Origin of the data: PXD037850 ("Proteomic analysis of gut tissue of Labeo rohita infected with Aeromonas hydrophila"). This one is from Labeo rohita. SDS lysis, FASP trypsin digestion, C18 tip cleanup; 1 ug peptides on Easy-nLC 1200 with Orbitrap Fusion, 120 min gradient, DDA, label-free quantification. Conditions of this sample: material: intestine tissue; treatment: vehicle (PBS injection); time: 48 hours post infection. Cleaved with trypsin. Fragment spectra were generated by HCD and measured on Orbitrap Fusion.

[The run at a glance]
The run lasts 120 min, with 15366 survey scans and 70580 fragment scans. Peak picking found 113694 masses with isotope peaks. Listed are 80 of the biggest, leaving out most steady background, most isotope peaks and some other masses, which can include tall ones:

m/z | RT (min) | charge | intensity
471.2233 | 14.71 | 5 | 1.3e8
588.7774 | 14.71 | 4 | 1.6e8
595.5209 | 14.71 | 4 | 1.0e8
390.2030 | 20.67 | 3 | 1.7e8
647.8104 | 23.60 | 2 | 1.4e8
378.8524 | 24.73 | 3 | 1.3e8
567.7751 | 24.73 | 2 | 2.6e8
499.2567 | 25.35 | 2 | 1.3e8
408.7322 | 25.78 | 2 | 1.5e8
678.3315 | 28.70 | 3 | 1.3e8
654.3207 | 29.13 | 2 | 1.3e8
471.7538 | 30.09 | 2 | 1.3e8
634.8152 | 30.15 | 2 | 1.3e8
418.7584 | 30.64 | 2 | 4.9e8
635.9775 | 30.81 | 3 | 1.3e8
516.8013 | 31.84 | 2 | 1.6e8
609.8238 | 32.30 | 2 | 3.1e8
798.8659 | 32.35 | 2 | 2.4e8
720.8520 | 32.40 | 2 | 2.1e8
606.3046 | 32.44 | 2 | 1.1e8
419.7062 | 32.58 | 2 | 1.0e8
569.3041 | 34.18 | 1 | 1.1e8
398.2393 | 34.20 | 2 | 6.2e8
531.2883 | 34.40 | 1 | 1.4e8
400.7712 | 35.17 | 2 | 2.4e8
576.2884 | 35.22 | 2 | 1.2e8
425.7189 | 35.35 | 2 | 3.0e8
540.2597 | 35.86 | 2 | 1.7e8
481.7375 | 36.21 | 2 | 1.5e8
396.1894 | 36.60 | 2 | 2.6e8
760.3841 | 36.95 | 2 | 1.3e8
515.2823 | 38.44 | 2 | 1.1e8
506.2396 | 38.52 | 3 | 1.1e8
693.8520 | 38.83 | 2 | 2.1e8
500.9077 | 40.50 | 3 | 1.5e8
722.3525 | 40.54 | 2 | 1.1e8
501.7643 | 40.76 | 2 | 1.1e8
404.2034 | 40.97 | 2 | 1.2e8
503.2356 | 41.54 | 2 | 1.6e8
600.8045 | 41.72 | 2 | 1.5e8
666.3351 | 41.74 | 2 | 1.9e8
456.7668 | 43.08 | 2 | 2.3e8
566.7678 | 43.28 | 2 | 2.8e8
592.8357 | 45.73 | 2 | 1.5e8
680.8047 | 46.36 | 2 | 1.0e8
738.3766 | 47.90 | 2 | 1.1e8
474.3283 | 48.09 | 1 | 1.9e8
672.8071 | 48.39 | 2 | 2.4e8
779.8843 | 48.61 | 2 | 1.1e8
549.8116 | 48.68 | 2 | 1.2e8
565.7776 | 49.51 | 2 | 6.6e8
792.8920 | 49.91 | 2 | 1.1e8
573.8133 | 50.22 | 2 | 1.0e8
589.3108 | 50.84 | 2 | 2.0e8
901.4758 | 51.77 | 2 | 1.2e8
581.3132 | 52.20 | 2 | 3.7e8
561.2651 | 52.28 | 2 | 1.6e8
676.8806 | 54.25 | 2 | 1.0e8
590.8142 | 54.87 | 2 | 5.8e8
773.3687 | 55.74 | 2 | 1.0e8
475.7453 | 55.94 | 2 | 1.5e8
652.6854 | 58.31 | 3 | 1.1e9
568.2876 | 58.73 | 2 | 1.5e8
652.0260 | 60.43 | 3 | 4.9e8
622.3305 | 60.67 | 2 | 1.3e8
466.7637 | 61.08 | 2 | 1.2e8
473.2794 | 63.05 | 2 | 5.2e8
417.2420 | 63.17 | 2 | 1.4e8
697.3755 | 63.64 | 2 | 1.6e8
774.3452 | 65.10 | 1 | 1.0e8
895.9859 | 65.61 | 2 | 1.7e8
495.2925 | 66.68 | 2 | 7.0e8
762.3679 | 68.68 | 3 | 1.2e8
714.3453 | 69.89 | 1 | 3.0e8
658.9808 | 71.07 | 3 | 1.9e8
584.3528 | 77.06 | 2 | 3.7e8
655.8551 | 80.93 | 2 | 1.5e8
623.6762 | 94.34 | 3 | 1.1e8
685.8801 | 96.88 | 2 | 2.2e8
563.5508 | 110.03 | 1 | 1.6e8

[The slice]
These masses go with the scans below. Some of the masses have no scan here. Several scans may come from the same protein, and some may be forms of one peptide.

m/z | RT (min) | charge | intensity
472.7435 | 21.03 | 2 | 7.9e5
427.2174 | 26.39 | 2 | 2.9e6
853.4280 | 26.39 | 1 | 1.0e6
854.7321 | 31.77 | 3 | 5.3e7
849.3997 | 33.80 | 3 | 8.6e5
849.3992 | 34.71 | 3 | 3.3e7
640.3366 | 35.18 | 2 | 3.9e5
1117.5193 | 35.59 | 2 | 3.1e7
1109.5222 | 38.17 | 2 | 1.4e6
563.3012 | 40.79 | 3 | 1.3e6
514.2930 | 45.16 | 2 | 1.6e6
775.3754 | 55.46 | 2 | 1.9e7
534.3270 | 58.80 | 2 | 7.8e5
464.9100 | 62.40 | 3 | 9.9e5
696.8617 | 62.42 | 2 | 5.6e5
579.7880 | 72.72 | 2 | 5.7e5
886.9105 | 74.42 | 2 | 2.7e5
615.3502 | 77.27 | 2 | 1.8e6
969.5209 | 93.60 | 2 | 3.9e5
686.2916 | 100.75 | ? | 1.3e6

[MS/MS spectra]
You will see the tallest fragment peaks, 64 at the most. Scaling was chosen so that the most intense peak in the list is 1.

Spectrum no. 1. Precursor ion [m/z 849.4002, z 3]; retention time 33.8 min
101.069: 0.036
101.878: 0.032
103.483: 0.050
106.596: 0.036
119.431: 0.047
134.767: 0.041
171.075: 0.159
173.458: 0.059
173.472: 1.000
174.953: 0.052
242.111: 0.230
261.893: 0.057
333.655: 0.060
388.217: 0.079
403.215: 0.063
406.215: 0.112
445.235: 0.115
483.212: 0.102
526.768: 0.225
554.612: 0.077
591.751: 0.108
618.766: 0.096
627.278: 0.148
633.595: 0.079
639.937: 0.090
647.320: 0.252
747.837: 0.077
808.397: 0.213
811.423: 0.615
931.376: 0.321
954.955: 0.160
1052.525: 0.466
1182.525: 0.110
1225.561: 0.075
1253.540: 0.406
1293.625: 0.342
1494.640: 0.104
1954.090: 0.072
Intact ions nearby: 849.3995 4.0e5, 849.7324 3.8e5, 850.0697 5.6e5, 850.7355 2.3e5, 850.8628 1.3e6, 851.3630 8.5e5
Likeliest peptide: GDRGETGNSGPPGAP(+15.99)GAP(+15.99)GAP(+15.99)GPVGPSGK
Probability: 35%
Also possible: none
Peaks accounted for: y4+ at 388.22 | y5+ at 445.24 | y9+ at 811.42 | y9++ at 406.22 | y12+ at 1052.53 | y12++ at 526.77 | y15+ at 1293.63 | y15++ at 647.32 | y19++ at 808.40 | b10+ at 931.38 | b13++ at 591.75 | b14+ at 1253.54 | b14++ at 627.28 | b17+ at 1494.64 | b14-NH3++ at 618.77 | internal-P(+15.99)G at 171.08 | internal-SGP at 242.11 | internal-P(+15.99)GAP(+15.99)GA at 483.21

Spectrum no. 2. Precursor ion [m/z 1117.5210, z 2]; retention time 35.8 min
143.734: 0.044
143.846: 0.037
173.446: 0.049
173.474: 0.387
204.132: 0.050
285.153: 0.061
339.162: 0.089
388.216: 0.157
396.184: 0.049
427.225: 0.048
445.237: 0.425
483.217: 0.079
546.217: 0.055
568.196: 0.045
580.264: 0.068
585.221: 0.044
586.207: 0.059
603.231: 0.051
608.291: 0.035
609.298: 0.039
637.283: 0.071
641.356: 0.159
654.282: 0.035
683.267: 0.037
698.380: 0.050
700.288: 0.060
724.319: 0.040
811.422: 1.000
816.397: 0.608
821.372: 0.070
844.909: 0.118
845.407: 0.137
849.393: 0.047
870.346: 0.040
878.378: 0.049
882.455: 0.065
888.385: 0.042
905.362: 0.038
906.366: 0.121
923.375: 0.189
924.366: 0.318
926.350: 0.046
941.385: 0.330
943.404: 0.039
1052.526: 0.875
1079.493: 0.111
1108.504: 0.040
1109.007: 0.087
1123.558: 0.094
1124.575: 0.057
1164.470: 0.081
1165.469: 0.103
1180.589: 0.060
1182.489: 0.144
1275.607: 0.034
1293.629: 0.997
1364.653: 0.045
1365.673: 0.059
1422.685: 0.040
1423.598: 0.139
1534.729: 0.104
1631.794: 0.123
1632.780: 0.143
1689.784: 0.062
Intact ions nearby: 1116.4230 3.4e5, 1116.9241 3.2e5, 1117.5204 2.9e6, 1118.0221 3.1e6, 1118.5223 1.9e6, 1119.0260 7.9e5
Likeliest peptide: GETGNSGPP(+15.99)GAP(+15.99)GAP(+15.99)GAP(+15.99)GPVGPSGK
Probability: 75%
Also possible: none
Peaks accounted for: y2+ at 204.13 | y4+ at 388.22 | y5+ at 445.24 | y7+ at 641.36 | y8+ at 698.38 | y9+ at 811.42 | y10+ at 882.46 | y12+ at 1052.53 | y13+ at 1123.56 | y14+ at 1180.59 | y15+ at 1293.63 | y16+ at 1364.65 | y18+ at 1534.73 | y19+ at 1631.79 | y19++ at 816.40 | y20++ at 844.91 | b6+ at 546.22 | b7+ at 603.23 | b8+ at 700.29 | b10+ at 870.35 | b11+ at 941.39 | b14+ at 1182.49 | b17+ at 1423.60 | y5-H2O+ at 427.23 | y15-H2O+ at 1275.61 | b7-H2O+ at 585.22 | b7-NH3+ at 586.21 | b8-NH3+ at 683.27 | b11-H2O+ at 923.38 | b11-NH3+ at 924.37 | b14-H2O+ at 1164.47 | b14-NH3+ at 1165.47 | precursor-H2O++ at 1108.50 | precursor-NH3++ at 1109.01 | internal-PP(+15.99)GA at 339.16 | internal-P(+15.99)GAP(+15.99)GA at 483.22 | y20++ 13C at 845.41

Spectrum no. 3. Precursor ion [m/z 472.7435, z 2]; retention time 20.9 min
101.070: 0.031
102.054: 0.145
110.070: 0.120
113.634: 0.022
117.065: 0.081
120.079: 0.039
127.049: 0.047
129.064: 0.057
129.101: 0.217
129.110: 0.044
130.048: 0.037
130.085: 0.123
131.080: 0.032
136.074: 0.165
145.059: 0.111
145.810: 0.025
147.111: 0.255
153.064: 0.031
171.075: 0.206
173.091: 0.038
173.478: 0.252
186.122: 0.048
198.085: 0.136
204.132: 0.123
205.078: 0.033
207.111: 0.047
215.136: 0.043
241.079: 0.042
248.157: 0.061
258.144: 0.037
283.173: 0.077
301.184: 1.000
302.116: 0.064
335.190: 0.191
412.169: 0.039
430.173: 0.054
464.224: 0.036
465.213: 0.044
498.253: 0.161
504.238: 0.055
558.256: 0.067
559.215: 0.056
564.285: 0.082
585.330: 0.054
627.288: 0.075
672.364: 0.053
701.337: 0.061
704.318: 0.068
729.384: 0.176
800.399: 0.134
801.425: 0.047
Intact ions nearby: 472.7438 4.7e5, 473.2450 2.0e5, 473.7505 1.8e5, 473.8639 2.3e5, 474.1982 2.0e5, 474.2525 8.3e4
Likeliest peptide: GSAGSNGLPGK
Probability: 99%
Also possible: none
Peaks accounted for: y1+ at 147.11 | y2+ at 204.13 | y3+ at 301.18 | y6+ at 585.33 | y7+ at 672.36 | y8+ at 729.38 | b2+ at 145.06 | y1-H2O+ at 129.10 | y1-NH3+ at 130.09 | y2-H2O+ at 186.12 | y3-H2O+ at 283.17 | b2-H2O+ at 127.05 | b3-H2O+ at 198.09 | a2+ at 117.07 | precursor-NH3++ at 464.22 | internal-AG-CO at 101.07 | internal-AG at 129.06

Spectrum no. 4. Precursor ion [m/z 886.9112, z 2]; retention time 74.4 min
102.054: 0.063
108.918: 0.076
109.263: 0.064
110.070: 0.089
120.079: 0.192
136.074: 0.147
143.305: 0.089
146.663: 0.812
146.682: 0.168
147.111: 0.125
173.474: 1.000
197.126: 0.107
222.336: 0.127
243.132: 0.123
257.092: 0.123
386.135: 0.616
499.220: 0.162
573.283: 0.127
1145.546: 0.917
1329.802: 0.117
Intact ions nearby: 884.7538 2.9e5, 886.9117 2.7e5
Likeliest peptide: unidentified

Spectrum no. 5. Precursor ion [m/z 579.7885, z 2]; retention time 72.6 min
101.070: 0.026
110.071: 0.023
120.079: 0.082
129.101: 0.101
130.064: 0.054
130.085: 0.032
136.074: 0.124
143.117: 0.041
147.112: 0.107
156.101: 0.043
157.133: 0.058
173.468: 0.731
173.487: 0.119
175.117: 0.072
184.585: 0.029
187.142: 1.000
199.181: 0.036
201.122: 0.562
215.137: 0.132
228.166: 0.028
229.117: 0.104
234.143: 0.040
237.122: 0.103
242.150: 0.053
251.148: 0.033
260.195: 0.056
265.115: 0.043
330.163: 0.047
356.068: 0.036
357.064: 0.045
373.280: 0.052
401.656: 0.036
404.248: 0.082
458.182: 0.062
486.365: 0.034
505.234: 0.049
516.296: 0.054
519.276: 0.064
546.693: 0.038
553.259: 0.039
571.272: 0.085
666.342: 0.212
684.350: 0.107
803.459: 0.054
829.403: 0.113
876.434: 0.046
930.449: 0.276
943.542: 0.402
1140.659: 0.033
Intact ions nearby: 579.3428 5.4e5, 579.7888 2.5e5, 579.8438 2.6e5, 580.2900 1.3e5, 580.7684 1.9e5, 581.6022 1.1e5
Likeliest peptide: DITYFDGLSK
Probability: 99%
Also possible: none
Peaks accounted for: y1+ at 147.11 | y2+ at 234.14 | y4+ at 404.25 | y5+ at 519.28 | y6+ at 666.34 | y7+ at 829.40 | y8+ at 930.45 | b2+ at 229.12 | b3+ at 330.16 | y1-H2O+ at 129.10 | y1-NH3+ at 130.09 | a2+ at 201.12 | precursor-NH3++ at 571.27 | immonium F at 120.08 | immonium Y at 136.07

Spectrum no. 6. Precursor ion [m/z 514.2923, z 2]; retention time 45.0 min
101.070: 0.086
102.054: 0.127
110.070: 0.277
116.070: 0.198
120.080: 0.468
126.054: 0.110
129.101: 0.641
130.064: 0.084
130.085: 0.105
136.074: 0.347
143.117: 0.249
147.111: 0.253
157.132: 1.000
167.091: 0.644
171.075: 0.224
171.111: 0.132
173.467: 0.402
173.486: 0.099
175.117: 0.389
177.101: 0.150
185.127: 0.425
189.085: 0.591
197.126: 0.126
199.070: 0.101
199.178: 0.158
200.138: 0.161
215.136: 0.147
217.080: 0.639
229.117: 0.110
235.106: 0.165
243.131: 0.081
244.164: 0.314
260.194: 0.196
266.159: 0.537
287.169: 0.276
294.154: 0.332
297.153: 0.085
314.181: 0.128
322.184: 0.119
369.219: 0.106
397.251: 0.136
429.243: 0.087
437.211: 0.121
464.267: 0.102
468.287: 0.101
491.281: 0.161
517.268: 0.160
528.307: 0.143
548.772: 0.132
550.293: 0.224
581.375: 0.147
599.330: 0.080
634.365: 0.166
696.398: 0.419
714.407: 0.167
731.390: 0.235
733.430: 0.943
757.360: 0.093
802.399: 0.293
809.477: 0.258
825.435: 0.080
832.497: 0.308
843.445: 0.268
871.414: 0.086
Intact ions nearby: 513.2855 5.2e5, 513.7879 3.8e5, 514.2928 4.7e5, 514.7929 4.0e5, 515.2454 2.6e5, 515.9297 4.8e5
Likeliest peptide: ALESVVNAKP
Probability: 99%
Also possible: none
Peaks accounted for: y1+ at 116.07 | y2+ at 244.16 | y4+ at 429.24 | y5+ at 528.31 | y7+ at 714.41 | y8+ at 843.45 | b2+ at 185.13 | b6+ at 599.33 | y7-H2O+ at 696.40 | y8-H2O+ at 825.44 | a2+ at 157.13 | internal-NAK at 314.18 | immonium E at 102.05
Likely co-fragmented peptide: SEIDLAHIK, charge 2, m/z 513.29; its peaks: y1+ at 147.11 | b2+ at 217.08 | y2+ at 260.19 | y3+ at 397.25 | y4+ at 468.29 | y5+ at 581.38 | y7+ at 809.48

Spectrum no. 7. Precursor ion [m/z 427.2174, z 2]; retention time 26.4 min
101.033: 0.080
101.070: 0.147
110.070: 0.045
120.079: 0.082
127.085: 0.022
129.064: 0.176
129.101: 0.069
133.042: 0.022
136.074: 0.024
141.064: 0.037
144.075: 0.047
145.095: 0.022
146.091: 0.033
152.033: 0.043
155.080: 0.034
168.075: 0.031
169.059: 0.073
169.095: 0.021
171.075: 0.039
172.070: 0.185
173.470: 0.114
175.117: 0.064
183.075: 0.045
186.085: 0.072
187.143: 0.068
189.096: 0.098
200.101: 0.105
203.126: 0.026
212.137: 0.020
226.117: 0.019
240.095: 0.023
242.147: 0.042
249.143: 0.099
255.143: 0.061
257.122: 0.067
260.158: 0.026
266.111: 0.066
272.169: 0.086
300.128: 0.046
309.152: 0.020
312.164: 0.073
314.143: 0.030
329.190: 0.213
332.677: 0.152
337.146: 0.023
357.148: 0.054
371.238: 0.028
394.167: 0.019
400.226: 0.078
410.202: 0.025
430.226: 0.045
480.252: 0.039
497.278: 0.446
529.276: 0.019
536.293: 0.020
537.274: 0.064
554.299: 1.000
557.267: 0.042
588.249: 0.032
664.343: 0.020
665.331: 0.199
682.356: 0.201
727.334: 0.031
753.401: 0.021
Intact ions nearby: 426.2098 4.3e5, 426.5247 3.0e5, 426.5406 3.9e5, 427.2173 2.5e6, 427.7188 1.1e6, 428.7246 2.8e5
Likeliest peptide: (+43.01)-GAQGPAGPR
Probability: 90%
Also possible: none
Peaks accounted for: y1+ at 175.12 | y2+ at 272.17 | y3+ at 329.19 | y4+ at 400.23 | y5+ at 497.28 | y5++ at 249.14 | y6+ at 554.30 | y7+ at 682.36 | b1+ at 101.03 | b2+ at 172.07 | b3+ at 300.13 | b4+ at 357.15 | y2-NH3+ at 255.14 | y3-NH3+ at 312.16 | y5-NH3+ at 480.25 | y6-NH3+ at 537.27 | y7-NH3+ at 665.33 | a2+ at 144.08 | internal-GP-CO at 127.09 | internal-AG at 129.06 | internal-GP at 155.08 | internal-PA at 169.10 | internal-QG at 186.09 | internal-AQ at 200.10 | internal-GPA at 226.12 | internal-AQG at 257.12 | immonium Q at 101.07

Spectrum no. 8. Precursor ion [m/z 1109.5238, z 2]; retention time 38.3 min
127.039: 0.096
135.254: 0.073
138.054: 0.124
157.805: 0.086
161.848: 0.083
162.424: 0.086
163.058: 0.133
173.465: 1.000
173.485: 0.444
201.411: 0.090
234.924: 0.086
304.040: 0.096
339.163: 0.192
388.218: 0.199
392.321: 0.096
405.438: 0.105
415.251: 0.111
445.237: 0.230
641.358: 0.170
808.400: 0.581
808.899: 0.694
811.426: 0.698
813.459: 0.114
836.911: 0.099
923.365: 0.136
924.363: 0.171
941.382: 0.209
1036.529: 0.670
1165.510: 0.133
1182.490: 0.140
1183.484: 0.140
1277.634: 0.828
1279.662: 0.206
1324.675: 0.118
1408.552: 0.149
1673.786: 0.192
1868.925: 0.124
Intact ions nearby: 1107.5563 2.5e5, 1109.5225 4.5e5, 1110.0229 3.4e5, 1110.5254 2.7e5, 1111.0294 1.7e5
Likeliest peptide: GETGNSGPP(+15.99)GAP(+15.99)GAPGAP(+15.99)GPVGPSGK
Probability: 35%
Also possible: none
Peaks accounted for: y4+ at 388.22 | y5+ at 445.24 | y7+ at 641.36 | y9+ at 811.43 | y12+ at 1036.53 | y15+ at 1277.63 | y19++ at 808.40 | y20++ at 836.91 | b11+ at 941.38 | b14+ at 1182.49 | b11-H2O+ at 923.37 | b11-NH3+ at 924.36 | internal-PP(+15.99)GA at 339.16 | y19++ 13C at 808.90 | b14+ 13C at 1183.48

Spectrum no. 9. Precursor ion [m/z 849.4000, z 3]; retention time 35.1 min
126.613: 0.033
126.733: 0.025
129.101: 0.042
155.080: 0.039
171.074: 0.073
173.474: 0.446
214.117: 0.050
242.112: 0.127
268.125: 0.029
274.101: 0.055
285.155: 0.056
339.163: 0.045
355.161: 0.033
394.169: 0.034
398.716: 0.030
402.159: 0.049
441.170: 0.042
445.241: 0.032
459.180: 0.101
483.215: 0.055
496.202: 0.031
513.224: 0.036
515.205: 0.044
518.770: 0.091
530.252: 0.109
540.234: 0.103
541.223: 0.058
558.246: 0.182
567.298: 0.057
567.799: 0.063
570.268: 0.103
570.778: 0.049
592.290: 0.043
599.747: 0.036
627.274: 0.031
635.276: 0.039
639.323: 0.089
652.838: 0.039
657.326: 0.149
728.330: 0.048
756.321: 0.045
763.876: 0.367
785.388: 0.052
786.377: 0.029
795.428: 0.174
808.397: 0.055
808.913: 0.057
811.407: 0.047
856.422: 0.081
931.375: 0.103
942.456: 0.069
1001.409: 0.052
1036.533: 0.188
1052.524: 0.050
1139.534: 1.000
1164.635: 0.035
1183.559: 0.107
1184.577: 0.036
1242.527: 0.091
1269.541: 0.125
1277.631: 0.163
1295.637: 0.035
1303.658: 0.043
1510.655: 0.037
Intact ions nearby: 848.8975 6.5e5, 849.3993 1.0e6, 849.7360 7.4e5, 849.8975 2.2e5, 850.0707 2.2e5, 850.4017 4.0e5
Likeliest peptide: GDRGETGNSGPP(+15.99)GAP(+15.99)GAP(+15.99)GAPGPVGPSGK
Probability: 35%
Also possible: none
Peaks accounted for: y5+ at 445.24 | y9+ at 795.43 | y12+ at 1036.53 | y12++ at 518.77 | y15+ at 1277.63 | y15++ at 639.32 | y19++ at 808.40 | b8++ at 394.17 | b10+ at 931.38 | b13++ at 599.75 | b14+ at 1269.54 | b14++ at 635.28 | b17+ at 1510.66 | y1-H2O+ at 129.10 | y5-H2O++ at 214.12 | internal-SGP at 242.11 | internal-GPP(+15.99) at 268.13 | internal-PP(+15.99)GA at 339.16 | internal-SGPP(+15.99) at 355.16 | internal-ETGN at 402.16 | internal-P(+15.99)GAP(+15.99)GA at 483.22

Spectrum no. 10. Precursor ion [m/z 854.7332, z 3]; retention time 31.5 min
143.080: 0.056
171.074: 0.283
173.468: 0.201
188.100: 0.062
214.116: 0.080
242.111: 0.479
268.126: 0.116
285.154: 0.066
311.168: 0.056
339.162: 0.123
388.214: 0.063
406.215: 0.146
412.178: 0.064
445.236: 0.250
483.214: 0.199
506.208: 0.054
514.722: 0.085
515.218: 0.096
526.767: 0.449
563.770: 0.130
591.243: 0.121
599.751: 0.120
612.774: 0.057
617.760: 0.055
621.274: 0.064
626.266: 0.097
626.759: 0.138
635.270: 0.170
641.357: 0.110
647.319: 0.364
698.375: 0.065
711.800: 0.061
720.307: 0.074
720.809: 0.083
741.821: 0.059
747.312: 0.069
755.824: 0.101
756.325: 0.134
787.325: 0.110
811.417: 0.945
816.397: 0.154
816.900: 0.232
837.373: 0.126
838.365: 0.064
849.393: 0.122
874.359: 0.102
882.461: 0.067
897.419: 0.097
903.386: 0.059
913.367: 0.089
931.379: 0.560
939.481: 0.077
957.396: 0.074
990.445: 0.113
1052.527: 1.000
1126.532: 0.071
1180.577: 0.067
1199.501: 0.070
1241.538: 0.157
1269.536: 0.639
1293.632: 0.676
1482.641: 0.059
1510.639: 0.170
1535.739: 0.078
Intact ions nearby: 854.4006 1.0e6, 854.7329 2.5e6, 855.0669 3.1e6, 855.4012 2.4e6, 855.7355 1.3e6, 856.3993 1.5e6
Likeliest peptide: GDRGETGNSGPP(+15.99)GAP(+15.99)GAP(+15.99)GAP(+15.99)GPVGPSGK
Probability: 70%
Also possible: none
Peaks accounted for: y4+ at 388.21 | y5+ at 445.24 | y7+ at 641.36 | y8+ at 698.38 | y9+ at 811.42 | y9++ at 406.22 | y10+ at 882.46 | y11+ at 939.48 | y12+ at 1052.53 | y12++ at 526.77 | y14+ at 1180.58 | y15+ at 1293.63 | y15++ at 647.32 | y19++ at 816.40 | b5+ at 515.22 | b8+ at 787.33 | b9+ at 874.36 | b10+ at 931.38 | b11++ at 514.72 | b13++ at 599.75 | b14+ at 1269.54 | b14++ at 635.27 | b16++ at 720.31 | b17+ at 1510.64 | b17++ at 755.82 | y5-H2O++ at 214.12 | b10-H2O+ at 913.37 | b11-NH3++ at 506.21 | b13-NH3++ at 591.24 | b14-H2O++ at 626.27 | b14-NH3++ at 626.76 | b17-NH3++ at 747.31 | a10+ at 903.39 | a14+ at 1241.54 | a17+ at 1482.64 | internal-P(+15.99)G-CO at 143.08 | internal-P(+15.99)G at 171.07 | internal-SGP at 242.11 | internal-GPP(+15.99) at 268.13 | internal-GPVG at 311.17 | internal-PP(+15.99)GA at 339.16 | internal-P(+15.99)GAP(+15.99)G at 412.18 | internal-P(+15.99)GAP(+15.99)GA at 483.21 | b16++ 13C at 720.81 | b17++ 13C at 756.33 | y19++ 13C at 816.90

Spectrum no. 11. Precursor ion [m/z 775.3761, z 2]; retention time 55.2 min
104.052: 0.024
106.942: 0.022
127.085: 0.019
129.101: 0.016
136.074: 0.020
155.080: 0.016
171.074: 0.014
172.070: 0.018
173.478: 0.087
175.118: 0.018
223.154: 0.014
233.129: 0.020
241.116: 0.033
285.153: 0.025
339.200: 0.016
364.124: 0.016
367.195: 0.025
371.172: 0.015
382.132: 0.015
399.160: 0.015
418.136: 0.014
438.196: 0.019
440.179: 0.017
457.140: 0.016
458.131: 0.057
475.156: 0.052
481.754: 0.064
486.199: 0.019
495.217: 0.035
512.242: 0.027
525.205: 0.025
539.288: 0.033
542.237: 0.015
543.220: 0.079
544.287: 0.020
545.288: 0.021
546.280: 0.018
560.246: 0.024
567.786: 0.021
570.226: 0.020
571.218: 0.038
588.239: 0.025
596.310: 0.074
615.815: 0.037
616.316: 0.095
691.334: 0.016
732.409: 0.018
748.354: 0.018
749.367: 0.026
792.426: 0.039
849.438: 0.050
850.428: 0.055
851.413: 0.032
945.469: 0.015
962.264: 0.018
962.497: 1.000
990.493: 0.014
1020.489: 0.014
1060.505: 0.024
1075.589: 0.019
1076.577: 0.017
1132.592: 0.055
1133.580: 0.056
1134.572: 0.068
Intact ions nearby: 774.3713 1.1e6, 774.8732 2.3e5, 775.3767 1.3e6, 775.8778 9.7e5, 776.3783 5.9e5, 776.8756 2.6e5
Likeliest peptide: DGMNGLP(+15.99)GPVGPP(+15.99)GPR
Probability: 35%
Also possible: none
Peaks accounted for: y1+ at 175.12 | y5+ at 539.29 | y6+ at 596.31 | y8+ at 792.43 | y10+ at 962.50 | y10++ at 481.75 | y11+ at 1075.59 | y12+ at 1132.59 | b4+ at 418.14 | b5+ at 475.16 | b6+ at 588.24 | y10-NH3+ at 945.47 | b5-NH3+ at 458.13 | b6-H2O+ at 570.23 | b6-NH3+ at 571.22 | a6+ at 560.25 | internal-GP-CO at 127.09 | internal-GP at 155.08 | internal-P(+15.99)G at 171.07 | internal-NG at 172.07 | internal-NGL at 285.15 | internal-P(+15.99)GPV at 367.20 | immonium M at 104.05

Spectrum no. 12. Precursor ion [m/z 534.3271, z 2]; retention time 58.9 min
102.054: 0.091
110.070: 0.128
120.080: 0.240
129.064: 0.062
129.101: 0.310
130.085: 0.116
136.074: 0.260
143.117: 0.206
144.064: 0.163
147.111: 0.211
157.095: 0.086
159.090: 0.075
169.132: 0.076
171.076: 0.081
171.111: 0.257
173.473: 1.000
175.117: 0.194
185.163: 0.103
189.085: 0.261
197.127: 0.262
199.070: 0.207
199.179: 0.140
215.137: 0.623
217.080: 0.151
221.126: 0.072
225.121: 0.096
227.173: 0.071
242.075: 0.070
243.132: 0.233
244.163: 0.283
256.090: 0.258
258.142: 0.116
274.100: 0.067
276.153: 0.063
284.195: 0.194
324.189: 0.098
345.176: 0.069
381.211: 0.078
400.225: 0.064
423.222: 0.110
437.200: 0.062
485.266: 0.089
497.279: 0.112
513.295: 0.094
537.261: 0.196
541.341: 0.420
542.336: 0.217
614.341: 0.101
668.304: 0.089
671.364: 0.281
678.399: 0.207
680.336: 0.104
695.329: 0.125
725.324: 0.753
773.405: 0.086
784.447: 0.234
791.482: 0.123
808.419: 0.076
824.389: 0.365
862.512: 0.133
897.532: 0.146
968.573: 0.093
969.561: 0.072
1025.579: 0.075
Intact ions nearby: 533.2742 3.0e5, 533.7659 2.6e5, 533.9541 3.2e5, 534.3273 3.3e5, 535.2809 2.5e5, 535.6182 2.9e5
Likeliest peptide: VALIEAGGIPK
Probability: 99%
Also possible: none
Peaks accounted for: y1+ at 147.11 | y2+ at 244.16 | y7+ at 671.36 | y8+ at 784.45 | y9+ at 897.53 | y10+ at 968.57 | b2+ at 171.11 | b3+ at 284.20 | y1-H2O+ at 129.10 | y1-NH3+ at 130.09 | a2+ at 143.12 | immonium E at 102.05
Likely co-fragmented peptide: ELVGMNFEK, charge 2, m/z 533.77; its peaks: b2+ at 243.13 | y2+ at 276.15 | y3+ at 423.22 | y4+ at 537.26 | y5+ at 668.30 | y6+ at 725.32 | y7+ at 824.39

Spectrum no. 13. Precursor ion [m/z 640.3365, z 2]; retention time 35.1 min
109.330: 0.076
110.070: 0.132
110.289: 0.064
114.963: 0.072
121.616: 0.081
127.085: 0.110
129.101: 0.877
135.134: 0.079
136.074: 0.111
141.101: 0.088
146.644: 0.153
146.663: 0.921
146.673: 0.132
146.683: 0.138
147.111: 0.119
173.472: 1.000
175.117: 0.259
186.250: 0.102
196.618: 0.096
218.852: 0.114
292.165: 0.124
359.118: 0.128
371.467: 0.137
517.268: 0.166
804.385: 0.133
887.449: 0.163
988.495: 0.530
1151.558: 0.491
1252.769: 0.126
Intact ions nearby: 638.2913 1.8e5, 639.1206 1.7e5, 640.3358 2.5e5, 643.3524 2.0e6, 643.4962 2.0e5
Likeliest peptide: KYTEQLINDR
Probability: 99%
Also possible: none
Peaks accounted for: y1+ at 175.12 | y4+ at 517.27 | y7+ at 887.45 | y8+ at 988.50 | y9+ at 1151.56 | b2+ at 292.17 | immonium Y at 136.07

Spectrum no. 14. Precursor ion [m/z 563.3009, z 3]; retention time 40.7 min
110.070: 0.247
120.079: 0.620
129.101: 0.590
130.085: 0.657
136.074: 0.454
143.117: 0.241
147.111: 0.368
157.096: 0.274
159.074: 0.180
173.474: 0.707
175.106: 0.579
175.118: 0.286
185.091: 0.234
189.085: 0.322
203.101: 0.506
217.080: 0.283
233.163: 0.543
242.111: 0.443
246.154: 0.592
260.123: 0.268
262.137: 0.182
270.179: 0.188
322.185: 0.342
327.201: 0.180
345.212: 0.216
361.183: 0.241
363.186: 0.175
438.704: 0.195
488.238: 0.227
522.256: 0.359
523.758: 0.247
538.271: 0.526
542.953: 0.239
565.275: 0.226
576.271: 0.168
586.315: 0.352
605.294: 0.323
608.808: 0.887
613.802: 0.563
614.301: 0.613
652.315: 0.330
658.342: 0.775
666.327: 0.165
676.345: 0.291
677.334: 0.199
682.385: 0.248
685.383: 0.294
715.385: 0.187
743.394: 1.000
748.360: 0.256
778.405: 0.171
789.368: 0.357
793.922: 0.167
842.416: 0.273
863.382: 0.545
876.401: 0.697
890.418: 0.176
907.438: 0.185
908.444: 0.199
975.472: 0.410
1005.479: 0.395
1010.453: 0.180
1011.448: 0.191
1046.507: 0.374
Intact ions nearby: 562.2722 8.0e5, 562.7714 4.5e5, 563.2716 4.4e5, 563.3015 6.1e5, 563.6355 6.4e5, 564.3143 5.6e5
Likeliest peptide: TTGLVGLAVSHNPHER
Probability: 99%
Also possible: none
Peaks accounted for: y1+ at 175.12 | y4+ at 538.27 | y5+ at 652.32 | y6+ at 789.37 | y7+ at 876.40 | y7++ at 438.70 | y8+ at 975.47 | y8++ at 488.24 | y9+ at 1046.51 | y9++ at 523.76 | y11++ at 608.81 | y12++ at 658.34 | y14++ at 743.39 | y15++ at 793.92 | b2+ at 203.10 | b3+ at 260.12 | b2-H2O+ at 185.09 | b3-H2O+ at 242.11 | a2+ at 175.11 | internal-GLV at 270.18 | internal-GLVG at 327.20 | immonium H at 110.07

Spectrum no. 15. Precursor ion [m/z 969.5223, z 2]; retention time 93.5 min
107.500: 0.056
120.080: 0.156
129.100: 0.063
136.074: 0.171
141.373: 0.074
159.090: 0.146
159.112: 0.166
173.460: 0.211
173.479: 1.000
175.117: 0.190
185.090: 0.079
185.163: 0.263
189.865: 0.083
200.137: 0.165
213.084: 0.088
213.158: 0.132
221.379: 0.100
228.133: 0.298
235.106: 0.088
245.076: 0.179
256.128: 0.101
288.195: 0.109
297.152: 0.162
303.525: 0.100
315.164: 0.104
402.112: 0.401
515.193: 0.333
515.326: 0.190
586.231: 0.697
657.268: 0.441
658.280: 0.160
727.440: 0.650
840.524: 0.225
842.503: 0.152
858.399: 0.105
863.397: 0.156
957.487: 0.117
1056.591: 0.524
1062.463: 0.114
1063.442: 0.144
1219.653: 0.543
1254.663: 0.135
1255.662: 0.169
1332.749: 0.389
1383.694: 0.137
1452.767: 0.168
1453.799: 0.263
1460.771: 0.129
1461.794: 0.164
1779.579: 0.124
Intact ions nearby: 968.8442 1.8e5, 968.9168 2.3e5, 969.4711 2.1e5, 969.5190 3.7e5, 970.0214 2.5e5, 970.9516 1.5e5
Likeliest peptide: NLSYQLYSEIPASALLR
Probability: 99%
Also possible: none
Peaks accounted for: y1+ at 175.12 | y2+ at 288.20 | y7+ at 727.44 | y8+ at 840.52 | y10+ at 1056.59 | y11+ at 1219.65 | y12+ at 1332.75 | b2+ at 228.13 | b3+ at 315.16 | b3-H2O+ at 297.15 | a2+ at 200.14 | internal-PAS at 256.13 | immonium Y at 136.07

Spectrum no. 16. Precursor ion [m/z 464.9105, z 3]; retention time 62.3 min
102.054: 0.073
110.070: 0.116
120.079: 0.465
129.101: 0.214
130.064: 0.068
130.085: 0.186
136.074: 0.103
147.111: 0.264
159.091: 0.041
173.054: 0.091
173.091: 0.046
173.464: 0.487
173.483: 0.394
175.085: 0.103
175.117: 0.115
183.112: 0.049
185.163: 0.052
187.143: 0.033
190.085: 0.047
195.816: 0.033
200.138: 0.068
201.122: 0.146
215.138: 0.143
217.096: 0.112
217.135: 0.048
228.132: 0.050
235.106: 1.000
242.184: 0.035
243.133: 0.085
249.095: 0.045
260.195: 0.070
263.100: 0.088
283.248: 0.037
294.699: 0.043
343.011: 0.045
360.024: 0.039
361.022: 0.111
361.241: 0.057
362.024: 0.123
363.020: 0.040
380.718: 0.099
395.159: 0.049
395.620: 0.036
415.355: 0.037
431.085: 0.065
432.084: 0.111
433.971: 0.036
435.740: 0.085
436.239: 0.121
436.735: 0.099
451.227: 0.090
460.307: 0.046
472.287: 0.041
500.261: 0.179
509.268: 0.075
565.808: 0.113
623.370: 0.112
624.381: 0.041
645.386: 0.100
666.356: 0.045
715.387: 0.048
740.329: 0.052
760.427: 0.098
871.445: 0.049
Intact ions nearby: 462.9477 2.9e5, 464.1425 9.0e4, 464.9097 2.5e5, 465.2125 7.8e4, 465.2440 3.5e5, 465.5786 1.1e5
Likeliest peptide: DFIEQHYVTLK
Probability: 99%
Also possible: none
Peaks accounted for: y1+ at 147.11 | y2+ at 260.20 | y3+ at 361.24 | y4+ at 460.31 | y5+ at 623.37 | y6+ at 760.43 | y6++ at 380.72 | y8++ at 509.27 | y9++ at 565.81 | b2+ at 263.10 | y1-H2O+ at 129.10 | y1-NH3+ at 130.09 | y2-H2O+ at 242.18 | y7-H2O++ at 435.74 | y8-H2O++ at 500.26 | a2+ at 235.11 | internal-VT-H2O at 183.11 | internal-TL-CO at 187.14 | internal-VT at 201.12 | internal-TL at 215.14 | internal-IE at 243.13 | immonium E at 102.05 | immonium H at 110.07 | immonium F at 120.08 | immonium Y at 136.07

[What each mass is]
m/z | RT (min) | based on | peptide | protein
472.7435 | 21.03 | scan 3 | GSAGSNGLPGK | Collagen alpha-1(I) chain (A0ABQ8M7K3)
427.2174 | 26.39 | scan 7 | (+43.01)-GAQGPAGPR | Collagen alpha-1(I) chain (A0ABQ8M7K3)
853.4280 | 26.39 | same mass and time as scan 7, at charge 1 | (+43.01)-GAQGPAGPR | Collagen alpha-1(I) chain (A0ABQ8M7K3)
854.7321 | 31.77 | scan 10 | GDRGETGNSGPP(+15.99)GAP(+15.99)GAP(+15.99)GAP(+15.99)GPVGPSGK (uncertain) | Collagen alpha-1(I) chain (A0ABQ8M7K3), if the peptide is right
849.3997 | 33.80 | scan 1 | GDRGETGNSGPPGAP(+15.99)GAP(+15.99)GAP(+15.99)GPVGPSGK (only a guess) | Collagen alpha-1(I) chain (A0ABQ8M7K3), if the peptide is right
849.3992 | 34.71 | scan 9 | GDRGETGNSGPP(+15.99)GAP(+15.99)GAP(+15.99)GAPGPVGPSGK (only a guess) | Collagen alpha-1(I) chain (A0ABQ8M7K3), if the peptide is right
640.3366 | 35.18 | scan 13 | KYTEQLINDR | NADH dehydrogenase [ubiquinone] 1 alpha subcomplex subunit 5 (A0A498MSQ9)
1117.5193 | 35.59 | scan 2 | GETGNSGPP(+15.99)GAP(+15.99)GAP(+15.99)GAP(+15.99)GPVGPSGK (uncertain) | Collagen alpha-1(I) chain (A0ABQ8M7K3), if the peptide is right
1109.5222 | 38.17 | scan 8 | GETGNSGPP(+15.99)GAP(+15.99)GAPGAP(+15.99)GPVGPSGK (only a guess) | Collagen alpha-1(I) chain (A0ABQ8M7K3), if the peptide is right
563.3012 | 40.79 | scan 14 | TTGLVGLAVSHNPHER | NADH dehydrogenase [ubiquinone] 1 alpha subcomplex subunit 5 (A0A498MSQ9)
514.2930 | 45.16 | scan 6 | ALESVVNAKP | NADH dehydrogenase [ubiquinone] 1 alpha subcomplex subunit 2 (A0ABQ8LKW0)
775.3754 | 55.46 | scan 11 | DGMNGLP(+15.99)GPVGPP(+15.99)GPR (only a guess) | Collagen alpha-1(I) chain (A0ABQ8M7K3), if the peptide is right
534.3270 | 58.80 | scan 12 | VALIEAGGIPK | Plakophilin-3-like isoform X1 (A0A498MTC8)
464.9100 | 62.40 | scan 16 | DFIEQHYVTLK | NADH dehydrogenase [ubiquinone] 1 alpha subcomplex subunit 2 (A0ABQ8LKW0)
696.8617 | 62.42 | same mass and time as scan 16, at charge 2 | DFIEQHYVTLK | NADH dehydrogenase [ubiquinone] 1 alpha subcomplex subunit 2 (A0ABQ8LKW0)
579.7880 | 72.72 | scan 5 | DITYFDGLSK | Plakophilin-3-like isoform X1 (A0A498MTC8)
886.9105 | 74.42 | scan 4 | unknown | -
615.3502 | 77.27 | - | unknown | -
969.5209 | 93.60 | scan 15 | NLSYQLYSEIPASALLR | Plakophilin-3-like isoform X1 (A0A498MTC8)
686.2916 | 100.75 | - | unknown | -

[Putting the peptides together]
- Scans 3 and 7: 2 peptides of Collagen alpha-1(I) chain (H4Q32_017025, A0ABQ8M7K3). These scans cover residues 1066-1074 and 1123-1133 of its 1468 residues. Scans 1, 2, 8, 9, 10 and 11 may belong here too.
- Scans 5, 12 and 15: 3 peptides of Plakophilin-3-like isoform X1 (ROHU_014031, A0A498MTC8). These scans cover residues 467-477, 591-607 and 793-802 of its 1430 residues.
- Scans 6 and 16: 2 peptides of NADH dehydrogenase [ubiquinone] 1 alpha subcomplex subunit 2 (H4Q32_018993, A0ABQ8LKW0). These scans cover residues 35-45 and 90-99 of its 99 residues.
- Scans 13 and 14: 2 peptides of NADH dehydrogenase [ubiquinone] 1 alpha subcomplex subunit 5 (ROHU_023212, A0A498MSQ9). These scans cover residues 8-23 and 46-55 of its 116 residues.